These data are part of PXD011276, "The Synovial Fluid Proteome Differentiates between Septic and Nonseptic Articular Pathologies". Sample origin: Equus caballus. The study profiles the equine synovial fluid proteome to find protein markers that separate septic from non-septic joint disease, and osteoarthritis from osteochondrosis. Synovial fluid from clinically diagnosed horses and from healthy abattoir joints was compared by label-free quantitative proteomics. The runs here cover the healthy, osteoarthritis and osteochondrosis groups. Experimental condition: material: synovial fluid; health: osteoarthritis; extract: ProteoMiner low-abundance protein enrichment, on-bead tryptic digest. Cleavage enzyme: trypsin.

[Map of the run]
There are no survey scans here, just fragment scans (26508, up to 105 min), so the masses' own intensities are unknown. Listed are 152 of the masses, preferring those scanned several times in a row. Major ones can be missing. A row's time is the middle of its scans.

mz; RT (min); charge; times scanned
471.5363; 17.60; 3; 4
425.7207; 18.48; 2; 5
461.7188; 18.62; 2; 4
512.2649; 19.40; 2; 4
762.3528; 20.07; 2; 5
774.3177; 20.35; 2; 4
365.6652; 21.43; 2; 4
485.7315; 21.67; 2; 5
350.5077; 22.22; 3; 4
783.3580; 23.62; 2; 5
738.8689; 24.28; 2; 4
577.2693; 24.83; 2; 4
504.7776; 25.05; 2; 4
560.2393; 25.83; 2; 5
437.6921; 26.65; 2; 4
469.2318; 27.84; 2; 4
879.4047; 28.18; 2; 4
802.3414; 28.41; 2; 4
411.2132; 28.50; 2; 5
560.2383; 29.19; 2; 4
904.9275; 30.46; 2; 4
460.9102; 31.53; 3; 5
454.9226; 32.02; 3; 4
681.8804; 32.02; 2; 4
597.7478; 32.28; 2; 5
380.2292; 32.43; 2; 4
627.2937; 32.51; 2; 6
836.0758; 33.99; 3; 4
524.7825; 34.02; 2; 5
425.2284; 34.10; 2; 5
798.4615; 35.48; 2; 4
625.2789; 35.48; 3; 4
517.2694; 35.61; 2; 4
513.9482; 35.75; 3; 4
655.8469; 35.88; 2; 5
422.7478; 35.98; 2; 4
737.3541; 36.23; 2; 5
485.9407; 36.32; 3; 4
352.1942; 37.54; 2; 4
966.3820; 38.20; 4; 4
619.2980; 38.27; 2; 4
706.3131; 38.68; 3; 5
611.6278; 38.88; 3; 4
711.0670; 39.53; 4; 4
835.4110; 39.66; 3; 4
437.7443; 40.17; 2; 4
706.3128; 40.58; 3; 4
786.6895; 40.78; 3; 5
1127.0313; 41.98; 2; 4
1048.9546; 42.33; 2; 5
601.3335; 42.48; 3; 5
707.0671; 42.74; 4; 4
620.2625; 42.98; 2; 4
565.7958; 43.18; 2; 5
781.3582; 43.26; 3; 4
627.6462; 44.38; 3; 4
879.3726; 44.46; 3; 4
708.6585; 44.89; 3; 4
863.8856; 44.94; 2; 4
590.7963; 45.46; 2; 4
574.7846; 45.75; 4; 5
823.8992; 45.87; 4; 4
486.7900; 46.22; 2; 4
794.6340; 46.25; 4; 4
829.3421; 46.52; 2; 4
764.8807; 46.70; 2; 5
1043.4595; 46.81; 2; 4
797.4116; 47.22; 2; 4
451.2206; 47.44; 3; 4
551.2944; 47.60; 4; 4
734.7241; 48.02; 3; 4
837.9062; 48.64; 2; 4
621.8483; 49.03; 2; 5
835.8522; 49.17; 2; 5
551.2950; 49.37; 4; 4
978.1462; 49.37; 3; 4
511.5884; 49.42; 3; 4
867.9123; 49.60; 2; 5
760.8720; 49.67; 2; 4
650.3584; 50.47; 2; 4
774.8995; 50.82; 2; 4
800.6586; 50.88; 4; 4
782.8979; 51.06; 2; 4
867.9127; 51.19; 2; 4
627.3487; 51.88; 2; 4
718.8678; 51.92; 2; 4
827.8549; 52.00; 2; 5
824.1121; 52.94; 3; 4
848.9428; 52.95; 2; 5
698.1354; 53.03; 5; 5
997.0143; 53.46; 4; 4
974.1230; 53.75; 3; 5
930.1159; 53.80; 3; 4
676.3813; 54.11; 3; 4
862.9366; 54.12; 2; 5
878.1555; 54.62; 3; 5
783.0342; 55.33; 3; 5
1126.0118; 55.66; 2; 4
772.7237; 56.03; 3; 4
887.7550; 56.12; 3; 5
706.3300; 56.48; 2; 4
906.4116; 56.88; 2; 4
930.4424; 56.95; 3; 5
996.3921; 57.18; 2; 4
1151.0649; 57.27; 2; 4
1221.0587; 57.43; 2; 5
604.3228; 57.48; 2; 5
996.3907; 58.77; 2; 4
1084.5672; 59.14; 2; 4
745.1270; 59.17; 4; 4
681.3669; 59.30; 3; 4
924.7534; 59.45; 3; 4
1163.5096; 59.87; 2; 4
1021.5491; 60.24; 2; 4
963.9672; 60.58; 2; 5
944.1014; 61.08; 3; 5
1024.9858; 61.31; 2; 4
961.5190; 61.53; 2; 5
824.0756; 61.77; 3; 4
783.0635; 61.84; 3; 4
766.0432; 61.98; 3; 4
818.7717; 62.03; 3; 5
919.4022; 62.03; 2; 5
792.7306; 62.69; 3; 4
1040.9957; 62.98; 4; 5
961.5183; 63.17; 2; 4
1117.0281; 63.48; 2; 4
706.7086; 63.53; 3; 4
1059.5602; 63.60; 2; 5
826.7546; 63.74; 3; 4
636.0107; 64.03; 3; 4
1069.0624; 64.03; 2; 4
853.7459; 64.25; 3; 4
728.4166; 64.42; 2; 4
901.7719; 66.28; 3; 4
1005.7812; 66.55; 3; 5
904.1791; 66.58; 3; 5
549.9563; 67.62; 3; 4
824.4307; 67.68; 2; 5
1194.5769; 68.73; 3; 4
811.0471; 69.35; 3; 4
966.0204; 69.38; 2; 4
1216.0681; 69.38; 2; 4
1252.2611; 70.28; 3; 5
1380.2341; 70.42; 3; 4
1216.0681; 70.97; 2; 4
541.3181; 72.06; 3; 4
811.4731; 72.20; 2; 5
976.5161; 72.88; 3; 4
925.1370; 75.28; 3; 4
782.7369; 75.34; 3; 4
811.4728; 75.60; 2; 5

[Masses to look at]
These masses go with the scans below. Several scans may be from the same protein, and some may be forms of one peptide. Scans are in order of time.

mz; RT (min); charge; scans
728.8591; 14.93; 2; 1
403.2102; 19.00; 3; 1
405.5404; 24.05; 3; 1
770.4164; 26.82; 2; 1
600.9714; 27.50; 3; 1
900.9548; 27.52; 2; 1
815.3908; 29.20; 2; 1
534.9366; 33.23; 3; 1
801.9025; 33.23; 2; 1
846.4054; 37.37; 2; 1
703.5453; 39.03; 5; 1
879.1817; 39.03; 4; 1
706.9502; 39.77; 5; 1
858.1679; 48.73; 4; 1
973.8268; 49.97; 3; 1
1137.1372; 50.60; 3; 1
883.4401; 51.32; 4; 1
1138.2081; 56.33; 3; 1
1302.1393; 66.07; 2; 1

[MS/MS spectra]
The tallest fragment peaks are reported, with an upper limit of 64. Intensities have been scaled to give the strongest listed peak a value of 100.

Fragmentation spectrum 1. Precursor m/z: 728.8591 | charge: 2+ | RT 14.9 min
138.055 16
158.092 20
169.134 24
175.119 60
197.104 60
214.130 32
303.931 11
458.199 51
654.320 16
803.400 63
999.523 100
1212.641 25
Fragment matches: 175.119 [y1], 803.400 [y7], 999.523 [y9], 1212.641 [y11], 458.199 [b4], 654.320 [b6], 158.092 [y1-NH3], 214.130 [GR internal]
Putative IDs: {"EDGRPVPSSTQQR": "90%"}
Source protein: Basement membrane-specific heparan sulfate proteoglycan core protein (HSPG2, F7DMY7)

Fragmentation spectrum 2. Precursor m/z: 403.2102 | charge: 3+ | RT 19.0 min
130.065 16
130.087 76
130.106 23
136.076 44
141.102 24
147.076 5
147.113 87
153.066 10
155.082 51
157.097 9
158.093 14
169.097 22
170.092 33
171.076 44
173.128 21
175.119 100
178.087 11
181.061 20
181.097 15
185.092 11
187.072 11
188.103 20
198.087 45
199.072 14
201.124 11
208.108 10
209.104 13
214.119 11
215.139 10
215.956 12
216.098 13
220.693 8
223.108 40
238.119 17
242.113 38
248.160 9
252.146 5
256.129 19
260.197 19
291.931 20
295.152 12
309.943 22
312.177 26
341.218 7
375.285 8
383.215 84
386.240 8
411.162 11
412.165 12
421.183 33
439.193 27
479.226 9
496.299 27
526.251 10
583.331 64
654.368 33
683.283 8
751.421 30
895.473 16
Fragment matches: 175.119 [y1], 312.177 [y2], 383.215 [y3], 496.299 [y4], 583.331 [y5], 654.368 [y6], 751.421 [y7], 895.473 [y9], 216.098 [b2], 158.093 [y1-NH3], 295.152 [y2-NH3], 198.087 [b2-H2O], 199.072 [b2-NH3], 439.193 [b5-H2O], 188.103 [a2], 238.119 [SPA-H2O internal], 242.113 [SPG internal], 256.129 [SPA internal]
Putative IDs: {"QSPGSPASLAHR": "99%"}
Source protein: Basement membrane-specific heparan sulfate proteoglycan core protein (HSPG2, F7DMY7)

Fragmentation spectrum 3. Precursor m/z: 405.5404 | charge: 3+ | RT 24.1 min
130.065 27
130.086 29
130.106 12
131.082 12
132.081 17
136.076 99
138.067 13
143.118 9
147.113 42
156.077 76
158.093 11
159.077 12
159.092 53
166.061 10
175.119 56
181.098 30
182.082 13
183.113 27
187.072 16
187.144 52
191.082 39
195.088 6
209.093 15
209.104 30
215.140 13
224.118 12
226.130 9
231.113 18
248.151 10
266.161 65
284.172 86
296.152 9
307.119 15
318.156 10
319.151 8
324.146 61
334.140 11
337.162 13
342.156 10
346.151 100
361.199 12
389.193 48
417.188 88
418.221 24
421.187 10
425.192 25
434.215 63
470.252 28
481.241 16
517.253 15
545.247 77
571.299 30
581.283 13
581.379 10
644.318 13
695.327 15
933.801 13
Fragment matches: 147.113 [y1], 284.172 [y2], 470.252 [y3], 571.299 [y4], 209.093 [b2], 346.151 [b3], 417.188 [b4], 545.247 [b5], 644.318 [b6], 130.086 [y1-NH3], 266.161 [y2-H2O], 191.082 [b2-H2O], 181.098 [a2], 318.156 [a3], 389.193 [a4], 517.253 [a5], 337.162 [HAQ internal], 425.192 [TWH internal], 434.215 [PHAQ internal], 159.092 [imm W]
Putative IDs: {"(-17.03)-QPHAQVTWHK": "99%"}
Source protein: Basement membrane-specific heparan sulfate proteoglycan core protein (HSPG2, F7DMY7)

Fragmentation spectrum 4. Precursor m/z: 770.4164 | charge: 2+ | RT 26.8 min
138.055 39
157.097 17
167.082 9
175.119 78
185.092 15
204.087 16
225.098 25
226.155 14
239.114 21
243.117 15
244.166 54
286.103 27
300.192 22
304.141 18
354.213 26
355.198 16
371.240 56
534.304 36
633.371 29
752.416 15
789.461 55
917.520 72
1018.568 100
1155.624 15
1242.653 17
Fragment matches: 175.119 [y1], 371.240 [y3], 534.304 [y4], 633.371 [y5], 789.461 [y7], 917.520 [y8], 1018.568 [y9], 1155.624 [y10], 1242.653 [y11], 354.213 [y3-NH3], 157.097 [GV internal], 167.082 [SP-H2O internal], 185.092 [SP internal], 225.098 [SH internal], 239.114 [HT internal]
Putative IDs: {"LSPSHTQGVVYPVR": "99%"}
Source protein: Basement membrane-specific heparan sulfate proteoglycan core protein (HSPG2, F7DMY7)

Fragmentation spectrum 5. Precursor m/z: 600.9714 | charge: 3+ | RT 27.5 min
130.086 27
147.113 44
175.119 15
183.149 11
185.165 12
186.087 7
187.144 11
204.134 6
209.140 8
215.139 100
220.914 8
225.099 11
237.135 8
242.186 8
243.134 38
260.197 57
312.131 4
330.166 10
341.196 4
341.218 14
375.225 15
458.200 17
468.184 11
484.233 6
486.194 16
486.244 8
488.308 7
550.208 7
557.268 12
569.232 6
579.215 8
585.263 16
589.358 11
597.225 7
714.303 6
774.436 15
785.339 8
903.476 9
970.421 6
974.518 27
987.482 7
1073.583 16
Fragment matches: 147.113 [y1], 260.197 [y2], 375.225 [y3], 488.308 [y4], 589.358 [y5], 774.436 [y7], 903.476 [y8], 974.518 [y9], 1073.583 [y10], 243.134 [b2], 330.166 [b3], 130.086 [y1-NH3], 242.186 [y2-H2O], 215.139 [a2], 186.087 [GQ internal], 209.140 [HV-CO internal], 225.099 [SH internal], 237.135 [HV internal], 312.131 [SSH internal]
Putative IDs: {"IESSSSHVAEGQTLDLK": "99%"}
Source protein: Basement membrane-specific heparan sulfate proteoglycan core protein (HSPG2, F7DMY7)

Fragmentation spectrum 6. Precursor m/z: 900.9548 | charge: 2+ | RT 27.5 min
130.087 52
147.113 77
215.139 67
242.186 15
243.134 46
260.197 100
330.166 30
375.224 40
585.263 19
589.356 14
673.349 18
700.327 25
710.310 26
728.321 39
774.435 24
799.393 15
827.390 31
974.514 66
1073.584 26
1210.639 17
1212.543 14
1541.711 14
Same neutral mass as scan 5, in a different charge state and at about the same time. The peaks in common include scan 5's b3, y1, y2, y3, y5, y7, y9 and y10.
Fragment matches: 147.113 [y1], 260.197 [y2], 375.224 [y3], 589.356 [y5], 774.435 [y7], 974.514 [y9], 1073.584 [y10], 1210.639 [y11], 243.134 [b2], 330.166 [b3], 728.321 [b7], 827.390 [b8], 1212.543 [b12], 1541.711 [b15], 130.087 [y1-NH3], 242.186 [y2-H2O], 710.310 [b7-H2O], 215.139 [a2], 700.327 [a7], 799.393 [a8]
Putative IDs: {"IESSSSHVAEGQTLDLK": "99%"}
Source protein: Basement membrane-specific heparan sulfate proteoglycan core protein (HSPG2, F7DMY7)

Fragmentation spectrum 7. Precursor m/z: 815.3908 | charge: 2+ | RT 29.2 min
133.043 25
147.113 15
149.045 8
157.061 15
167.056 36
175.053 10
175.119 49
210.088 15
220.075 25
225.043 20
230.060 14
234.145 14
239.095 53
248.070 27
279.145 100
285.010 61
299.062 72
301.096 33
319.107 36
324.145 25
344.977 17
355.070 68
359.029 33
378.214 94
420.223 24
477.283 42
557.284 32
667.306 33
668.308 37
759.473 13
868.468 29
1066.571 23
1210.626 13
Fragment matches: 147.113 [y1], 234.145 [y2], 420.223 [y3], 557.284 [y4], 868.468 [y7], 1066.571 [y9], 1210.626 [y11], 248.070 [b2], 319.107 [b3], 230.060 [b2-H2O], 301.096 [b3-H2O], 133.043 [a1], 220.075 [a2]
Putative IDs: {"C(+57.02)SATGSPTPTIHWSK": "99%"}
Source protein: Basement membrane-specific heparan sulfate proteoglycan core protein (HSPG2, F7DMY7)

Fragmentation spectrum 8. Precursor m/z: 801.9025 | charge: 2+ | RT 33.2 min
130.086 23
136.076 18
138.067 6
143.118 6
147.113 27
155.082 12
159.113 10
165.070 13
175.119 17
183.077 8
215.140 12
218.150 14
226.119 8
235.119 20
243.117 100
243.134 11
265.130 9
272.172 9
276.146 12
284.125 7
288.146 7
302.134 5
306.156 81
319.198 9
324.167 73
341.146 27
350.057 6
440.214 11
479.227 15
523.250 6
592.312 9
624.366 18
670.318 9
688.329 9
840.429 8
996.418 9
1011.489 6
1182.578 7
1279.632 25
Fragment matches: 147.113 [y1], 218.150 [y2], 319.198 [y3], 479.227 [y4], 592.312 [y5], 840.429 [y7], 1182.578 [y11], 1279.632 [y12], 324.167 [b3], 1011.489 [b10], 130.086 [y1-NH3], 306.156 [b3-H2O], 159.113 [a2], 155.082 [PG internal], 226.119 [PGA internal], 235.119 [HP internal], 341.146 [PGAD internal], 440.214 [PGADV internal]
Putative IDs: {"SVHPGADVTFIC(+57.02)TAK": "99%"}
Source protein: Basement membrane-specific heparan sulfate proteoglycan core protein (HSPG2, F7DMY7)

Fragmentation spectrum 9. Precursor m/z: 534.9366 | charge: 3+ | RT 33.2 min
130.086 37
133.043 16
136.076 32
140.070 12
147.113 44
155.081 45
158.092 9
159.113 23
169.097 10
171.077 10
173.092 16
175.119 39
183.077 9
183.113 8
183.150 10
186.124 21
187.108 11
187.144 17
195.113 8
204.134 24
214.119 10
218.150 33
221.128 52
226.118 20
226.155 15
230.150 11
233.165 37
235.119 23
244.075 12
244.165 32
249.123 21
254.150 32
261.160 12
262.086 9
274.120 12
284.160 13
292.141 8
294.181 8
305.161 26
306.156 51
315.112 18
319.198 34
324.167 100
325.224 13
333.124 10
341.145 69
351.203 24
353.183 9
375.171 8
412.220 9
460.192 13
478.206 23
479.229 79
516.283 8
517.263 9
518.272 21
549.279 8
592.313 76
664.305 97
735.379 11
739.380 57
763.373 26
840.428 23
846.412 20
The same neutral mass as scan 8, in a different charge state and at about the same time. Recurring here: scan 8's b3, y1, y2, y3, y4, y5 and y7.
Fragment matches: 147.113 [y1], 218.150 [y2], 319.198 [y3], 479.229 [y4], 592.313 [y5], 739.380 [y6], 840.428 [y7], 187.108 [b2], 324.167 [b3], 549.279 [b6], 664.305 [b7], 763.373 [b8], 130.086 [y1-NH3], 169.097 [b2-H2O], 306.156 [b3-H2O], 846.412 [b9-H2O], 159.113 [a2], 735.379 [a8], 155.081 [PG internal], 173.092 [TA internal], 221.128 [TF-CO internal], 226.118 [PGA internal], 233.165 [FI-CO internal], 235.119 [HP internal], 244.075 [C(+57.02)T-H2O internal], 249.123 [TF internal], 261.160 [FI internal], 262.086 [C(+57.02)T internal], 274.120 [IC(+57.02) internal], 292.141 [HPG internal], 315.112 [C(+57.02)TA-H2O internal], 333.124 [C(+57.02)TA internal], 341.145 [PGAD internal], 375.171 [IC(+57.02)T internal], 133.043 [imm C(cam)]
Putative IDs: {"SVHPGADVTFIC(+57.02)TAK": "99%"}
Source protein: Basement membrane-specific heparan sulfate proteoglycan core protein (HSPG2, F7DMY7)

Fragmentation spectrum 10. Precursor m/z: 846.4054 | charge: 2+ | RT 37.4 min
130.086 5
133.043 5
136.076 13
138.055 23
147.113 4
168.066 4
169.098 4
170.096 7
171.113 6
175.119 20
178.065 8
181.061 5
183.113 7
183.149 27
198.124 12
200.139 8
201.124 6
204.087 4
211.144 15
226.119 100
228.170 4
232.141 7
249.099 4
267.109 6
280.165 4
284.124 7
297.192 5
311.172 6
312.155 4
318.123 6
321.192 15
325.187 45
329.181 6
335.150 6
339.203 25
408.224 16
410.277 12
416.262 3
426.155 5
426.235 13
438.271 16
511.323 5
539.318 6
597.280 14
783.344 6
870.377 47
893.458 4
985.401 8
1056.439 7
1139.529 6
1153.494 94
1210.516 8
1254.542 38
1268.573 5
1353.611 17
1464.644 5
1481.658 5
Fragment matches: 175.119 [y1], 335.150 [y2], 597.280 [y4], 783.344 [y6], 870.377 [y7], 985.401 [y8], 1056.439 [y9], 1153.494 [y10], 1254.542 [y11], 1353.611 [y12], 1481.658 [y13], 211.144 [b2], 339.203 [b3], 438.271 [b4], 539.318 [b5], 318.123 [y2-NH3], 1464.644 [y13-NH3], 321.192 [b3-H2O], 183.149 [a2], 410.277 [a4], 511.323 [a5], 169.098 [PA internal], 183.113 [VT-H2O internal], 198.124 [PQ-CO internal], 201.124 [VT internal], 226.119 [PQ internal], 284.124 [PAD internal], 311.172 [QVT-H2O internal], 325.187 [PQV internal], 329.181 [QVT internal], 426.235 [PQVT internal], 133.043 [imm C(cam)], 136.076 [imm Y]
Putative IDs: {"LPQVTPADSGEYVC(+57.02)R": "99%"}
Source protein: Basement membrane-specific heparan sulfate proteoglycan core protein (HSPG2, F7DMY7)

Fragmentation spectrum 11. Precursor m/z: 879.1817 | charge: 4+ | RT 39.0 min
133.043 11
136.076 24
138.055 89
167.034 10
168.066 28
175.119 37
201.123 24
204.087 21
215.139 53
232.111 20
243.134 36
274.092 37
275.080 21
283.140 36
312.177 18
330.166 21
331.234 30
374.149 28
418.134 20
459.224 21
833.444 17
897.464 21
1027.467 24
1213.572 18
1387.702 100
Fragment matches: 175.119 [y1], 312.177 [y2], 897.464 [y7], 1387.702 [y12], 243.134 [b2], 330.166 [b3], 1027.467 [b10], 215.139 [a2], 201.123 [VT internal], 275.080 [NC(+57.02) internal], 283.140 [PGQ internal], 374.149 [NC(+57.02)V internal], 133.043 [imm C(cam)]
Putative IDs: {"IESSSSHVAEGQTLDLNC(+57.02)VVPGQAHAQVTWHR": "60%"}
Source protein: Basement membrane-specific heparan sulfate proteoglycan core protein (HSPG2, F7DMY7), if the peptide is right

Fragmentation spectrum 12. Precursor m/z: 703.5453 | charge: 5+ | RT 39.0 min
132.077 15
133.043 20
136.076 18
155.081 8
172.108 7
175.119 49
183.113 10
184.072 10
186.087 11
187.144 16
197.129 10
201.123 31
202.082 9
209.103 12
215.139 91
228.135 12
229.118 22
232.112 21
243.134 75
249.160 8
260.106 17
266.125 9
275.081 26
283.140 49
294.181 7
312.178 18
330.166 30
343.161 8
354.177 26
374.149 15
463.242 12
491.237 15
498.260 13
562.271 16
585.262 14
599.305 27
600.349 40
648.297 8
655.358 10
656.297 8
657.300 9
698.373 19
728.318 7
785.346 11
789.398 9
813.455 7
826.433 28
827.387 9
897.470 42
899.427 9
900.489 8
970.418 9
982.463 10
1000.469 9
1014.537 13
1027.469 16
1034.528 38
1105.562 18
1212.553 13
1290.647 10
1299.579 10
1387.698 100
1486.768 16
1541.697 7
Fragment matches: 175.119 [y1], 312.178 [y2], 498.260 [y3], 599.305 [y4], 698.373 [y5], 826.433 [y6], 897.470 [y7], 1034.528 [y8], 1105.562 [y9], 1290.647 [y11], 1387.698 [y12], 463.242 [y12+++], 1486.768 [y13], 243.134 [b2], 330.166 [b3], 728.318 [b7], 827.387 [b8], 1027.469 [b10], 1212.553 [b12], 657.300 [b13++], 1541.697 [b15], 648.297 [b13-H2O++], 215.139 [a2], 155.081 [PG internal], 183.113 [VT-H2O internal], 186.087 [GQ internal], 197.129 [VP internal], 201.123 [VT internal], 209.103 [AH internal], 228.135 [LN internal], 229.118 [LD internal], 232.112 [C(+57.02)V-CO internal], 260.106 [C(+57.02)V internal], 275.081 [NC(+57.02) internal], 283.140 [PGQ internal], 343.161 [DLN internal], 354.177 [PGQA internal], 374.149 [NC(+57.02)V internal], 491.237 [PGQAH internal], 562.271 [PGQAHA internal], 133.043 [imm C(cam)]
Putative IDs: {"IESSSSHVAEGQTLDLNC(+57.02)VVPGQAHAQVTWHR": "99%"}
Source protein: Basement membrane-specific heparan sulfate proteoglycan core protein (HSPG2, F7DMY7)

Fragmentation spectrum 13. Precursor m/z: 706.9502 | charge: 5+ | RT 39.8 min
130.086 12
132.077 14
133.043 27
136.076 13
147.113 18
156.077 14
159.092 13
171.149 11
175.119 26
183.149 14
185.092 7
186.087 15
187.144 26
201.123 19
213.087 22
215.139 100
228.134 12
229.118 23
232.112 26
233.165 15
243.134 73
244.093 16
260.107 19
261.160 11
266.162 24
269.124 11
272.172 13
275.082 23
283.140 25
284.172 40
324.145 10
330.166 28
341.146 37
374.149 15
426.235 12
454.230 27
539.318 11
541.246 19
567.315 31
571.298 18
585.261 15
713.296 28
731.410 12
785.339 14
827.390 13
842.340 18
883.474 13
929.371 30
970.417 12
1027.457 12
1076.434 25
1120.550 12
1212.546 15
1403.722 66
Fragment matches: 147.113 [y1], 284.172 [y2], 571.298 [y4], 883.474 [y7], 1403.722 [y12], 243.134 [b2], 330.166 [b3], 827.390 [b8], 1027.457 [b10], 1212.546 [b12], 130.086 [y1-NH3], 266.162 [y2-H2O], 215.139 [a2], 283.140 [PGQ internal], 374.149 [NC(+57.02)V internal], 133.043 [imm C(cam)], 159.092 [imm W]
Putative IDs: {"IESSSSHVAEGQTLDLNC(+57.02)VVPGQTHAQITWHK picked at isotope +1": "90%"}
Source protein: Basement membrane-specific heparan sulfate proteoglycan core protein (HSPG2, F7DMY7)

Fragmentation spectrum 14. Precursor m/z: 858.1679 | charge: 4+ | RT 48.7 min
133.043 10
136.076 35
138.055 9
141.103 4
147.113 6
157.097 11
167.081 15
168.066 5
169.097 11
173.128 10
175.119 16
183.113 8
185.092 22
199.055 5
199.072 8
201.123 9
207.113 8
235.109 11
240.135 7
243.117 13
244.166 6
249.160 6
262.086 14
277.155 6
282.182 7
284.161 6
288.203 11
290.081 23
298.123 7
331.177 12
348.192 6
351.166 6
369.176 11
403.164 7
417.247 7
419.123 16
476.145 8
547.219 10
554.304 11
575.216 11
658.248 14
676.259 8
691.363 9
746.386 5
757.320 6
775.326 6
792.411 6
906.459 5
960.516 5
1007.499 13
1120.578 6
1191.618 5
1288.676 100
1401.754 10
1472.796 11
Fragment matches: 175.119 [y1], 288.203 [y2], 417.247 [y3], 554.304 [y4], 691.363 [y5], 792.411 [y6], 906.459 [y7], 1007.499 [y8], 1120.578 [y9], 1191.618 [y10], 1288.676 [y11], 1401.754 [y12], 1472.796 [y13], 290.081 [b2], 419.123 [b3], 476.145 [b4], 575.216 [b5], 676.259 [b6], 775.326 [b7], 658.248 [b6-H2O], 757.320 [b7-H2O], 133.043 [a1], 262.086 [a2], 547.219 [a5], 141.103 [PA-CO internal], 157.097 [GV internal], 167.081 [PS-H2O internal], 169.097 [PA internal], 173.128 [VT-CO internal], 183.113 [VT-H2O internal], 185.092 [PS internal], 201.123 [VT internal], 249.160 [YL-CO internal], 277.155 [YL internal], 282.182 [ALP internal], 348.192 [YLA internal], 403.164 [PSMS internal], 136.076 [imm Y]
Putative IDs: {"C(+57.02)EEGVTVTTPSMSGTGSYLALPALTNTHHELR": "99%"}
Source protein: Basement membrane-specific heparan sulfate proteoglycan core protein (HSPG2, F7DMY7)

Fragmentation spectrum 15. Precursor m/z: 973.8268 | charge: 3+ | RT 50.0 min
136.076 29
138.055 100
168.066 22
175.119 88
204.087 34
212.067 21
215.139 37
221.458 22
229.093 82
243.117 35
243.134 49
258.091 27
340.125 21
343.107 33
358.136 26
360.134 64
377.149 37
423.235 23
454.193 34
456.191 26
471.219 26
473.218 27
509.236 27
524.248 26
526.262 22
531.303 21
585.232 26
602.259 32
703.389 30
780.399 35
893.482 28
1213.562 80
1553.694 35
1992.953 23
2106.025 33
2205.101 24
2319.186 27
Fragment matches: 175.119 [y1], 1213.562 [y11], 1553.694 [y14], 1992.953 [y18], 2106.025 [y19], 2205.101 [y20], 243.134 [b2], 471.219 [b4], 602.259 [b5], 454.193 [b4-NH3], 585.232 [b5-NH3], 215.139 [a2], 340.125 [ENN-H2O internal], 358.136 [ENN internal], 360.134 [NNM internal], 473.218 [NNML internal], 136.076 [imm Y]
Putative IDs: {"LENNMLVLPSVRPQDAGTYVC(+57.02)TATNR": "90%"}
Source protein: Basement membrane-specific heparan sulfate proteoglycan core protein (HSPG2, F7DMY7)

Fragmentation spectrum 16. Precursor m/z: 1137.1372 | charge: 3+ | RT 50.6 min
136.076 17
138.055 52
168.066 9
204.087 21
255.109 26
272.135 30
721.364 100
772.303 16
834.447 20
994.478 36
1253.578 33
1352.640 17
Fragment matches: 721.364 [y7], 834.447 [y8], 994.478 [y9], 1253.578 [y11], 1352.640 [y12], 272.135 [b2], 772.303 [b6], 255.109 [b2-NH3], 136.076 [imm Y]
Putative IDs: {"DRPC(+57.02)QN(+0.98)GGQC(+57.02)QDSESSSYVC(+57.02)VC(+57.02)LPGFTGSR": "55%"}
Source protein: Basement membrane-specific heparan sulfate proteoglycan core protein (HSPG2, F7DMY7), if the peptide is right

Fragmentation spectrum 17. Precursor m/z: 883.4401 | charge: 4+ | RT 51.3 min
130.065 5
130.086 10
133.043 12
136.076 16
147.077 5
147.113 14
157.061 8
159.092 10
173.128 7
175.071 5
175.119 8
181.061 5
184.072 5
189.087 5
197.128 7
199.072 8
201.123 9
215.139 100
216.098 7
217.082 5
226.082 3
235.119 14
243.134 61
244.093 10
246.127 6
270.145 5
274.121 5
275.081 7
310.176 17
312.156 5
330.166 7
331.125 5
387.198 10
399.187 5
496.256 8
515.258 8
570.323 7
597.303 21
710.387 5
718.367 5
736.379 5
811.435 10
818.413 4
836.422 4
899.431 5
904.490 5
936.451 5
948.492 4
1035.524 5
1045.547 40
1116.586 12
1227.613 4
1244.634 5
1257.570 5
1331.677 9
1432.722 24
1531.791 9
Fragment matches: 147.113 [y1], 310.176 [y2], 496.256 [y3], 597.303 [y4], 710.387 [y5], 811.435 [y6], 948.492 [y7], 1045.547 [y8], 1116.586 [y9], 1244.634 [y10], 1331.677 [y11], 1432.722 [y12], 1531.791 [y13], 243.134 [b2], 330.166 [b3], 130.086 [y1-NH3], 147.077 [y2-NH3++], 1227.613 [y10-NH3], 312.156 [b3-H2O], 399.187 [b4-H2O], 215.139 [a2], 157.061 [SS-H2O internal], 173.128 [SL-CO internal], 175.071 [SS internal], 189.087 [TS internal], 199.072 [ES-H2O internal], 201.123 [SL internal], 216.098 [SQ internal], 217.082 [ES internal], 235.119 [PH internal], 246.127 [C(+57.02)L-CO internal], 274.121 [C(+57.02)L internal], 275.081 [NC(+57.02) internal], 736.379 [PHTITW internal], 133.043 [imm C(cam)], 136.076 [imm Y], 159.092 [imm W]
Putative IDs: {"IESSSSSLANGHTLDLNC(+57.02)LVTSQAPHTITWYK": "90%"}
Source protein: Basement membrane-specific heparan sulfate proteoglycan core protein (HSPG2, F7DMY7)

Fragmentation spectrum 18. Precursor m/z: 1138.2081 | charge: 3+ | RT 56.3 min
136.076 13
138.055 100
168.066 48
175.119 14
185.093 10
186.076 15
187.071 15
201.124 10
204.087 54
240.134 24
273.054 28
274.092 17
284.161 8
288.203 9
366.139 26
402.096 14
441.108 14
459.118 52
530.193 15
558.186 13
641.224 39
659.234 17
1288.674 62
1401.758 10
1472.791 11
Fragment matches: 175.119 [y1], 288.203 [y2], 1288.674 [y11], 1401.758 [y12], 1472.791 [y13], 273.054 [b2], 402.096 [b3], 459.118 [b4], 558.186 [b5], 659.234 [b6], 441.108 [b4-H2O], 641.224 [b6-H2O], 530.193 [a5], 185.093 [PS internal], 187.071 [EG internal], 201.124 [VT internal], 136.076 [imm Y]
Putative IDs: {"C(+39.99)EEGVTVTTPSMSGTGSYLALPALTNTHHELR": "40%"}
Source protein: Basement membrane-specific heparan sulfate proteoglycan core protein (HSPG2, F7DMY7), if the peptide is right

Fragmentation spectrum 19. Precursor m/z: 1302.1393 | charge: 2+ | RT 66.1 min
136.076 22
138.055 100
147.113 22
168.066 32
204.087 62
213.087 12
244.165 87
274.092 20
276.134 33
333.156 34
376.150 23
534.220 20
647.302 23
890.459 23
Fragment matches: 147.113 [y1], 244.165 [y2], 890.459 [y8], 276.134 [b2], 333.156 [b3], 213.087 [PD internal], 376.150 [YPD internal], 534.220 [PDYSA internal], 647.302 [PDYSAI internal], 136.076 [imm Y]
Putative IDs: {"FQGLDLNEELYLGGYPDYSAIPK picked at isotope +1": "55%"}
Source protein: Basement membrane-specific heparan sulfate proteoglycan core protein (HSPG2, F7DMY7), if the peptide is right

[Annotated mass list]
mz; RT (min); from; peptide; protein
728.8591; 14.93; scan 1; EDGRPVPSSTQQR; HSPG2
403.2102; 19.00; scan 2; QSPGSPASLAHR; HSPG2
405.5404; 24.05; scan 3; (-17.03)-QPHAQVTWHK; HSPG2
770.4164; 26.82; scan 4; LSPSHTQGVVYPVR; HSPG2
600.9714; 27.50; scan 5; IESSSSHVAEGQTLDLK; HSPG2
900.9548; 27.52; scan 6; IESSSSHVAEGQTLDLK; HSPG2
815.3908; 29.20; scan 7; C(+57.02)SATGSPTPTIHWSK; HSPG2
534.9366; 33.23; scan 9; SVHPGADVTFIC(+57.02)TAK; HSPG2
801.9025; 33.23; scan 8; SVHPGADVTFIC(+57.02)TAK; HSPG2
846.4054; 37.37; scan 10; LPQVTPADSGEYVC(+57.02)R; HSPG2
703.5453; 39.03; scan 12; IESSSSHVAEGQTLDLNC(+57.02)VVPGQAHAQVTWHR; HSPG2
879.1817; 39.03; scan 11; IESSSSHVAEGQTLDLNC(+57.02)VVPGQAHAQVTWHR (uncertain); HSPG2, if the peptide is right
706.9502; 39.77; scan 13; IESSSSHVAEGQTLDLNC(+57.02)VVPGQTHAQITWHK picked at isotope +1; HSPG2
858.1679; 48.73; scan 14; C(+57.02)EEGVTVTTPSMSGTGSYLALPALTNTHHELR; HSPG2
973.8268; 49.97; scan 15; LENNMLVLPSVRPQDAGTYVC(+57.02)TATNR; HSPG2
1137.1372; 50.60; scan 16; DRPC(+57.02)QN(+0.98)GGQC(+57.02)QDSESSSYVC(+57.02)VC(+57.02)LPGFTGSR (uncertain); HSPG2, if the peptide is right
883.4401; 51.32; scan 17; IESSSSSLANGHTLDLNC(+57.02)LVTSQAPHTITWYK; HSPG2
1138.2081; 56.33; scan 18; C(+39.99)EEGVTVTTPSMSGTGSYLALPALTNTHHELR (only a guess); HSPG2, if the peptide is right
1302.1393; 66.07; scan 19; FQGLDLNEELYLGGYPDYSAIPK picked at isotope +1 (uncertain); HSPG2, if the peptide is right

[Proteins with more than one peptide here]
- Scans 1, 2, 3, 4, 5, 6, 7, 8, 9, 10, 12, 13, 14, 15 and 17: 13 peptides of Basement membrane-specific heparan sulfate proteoglycan core protein (HSPG2, F7DMY7). These scans cover residues 1735-1747, 1804-1818, 2184-2200, 2380-2411, 2525-2539, 2559-2604, 2766-2797, 2986-2995, 3267-3281, 3655-3680, 3742-3753 and 3955-3986 of its 4425 residues. Scans 11, 16, 18 and 19 may belong here too.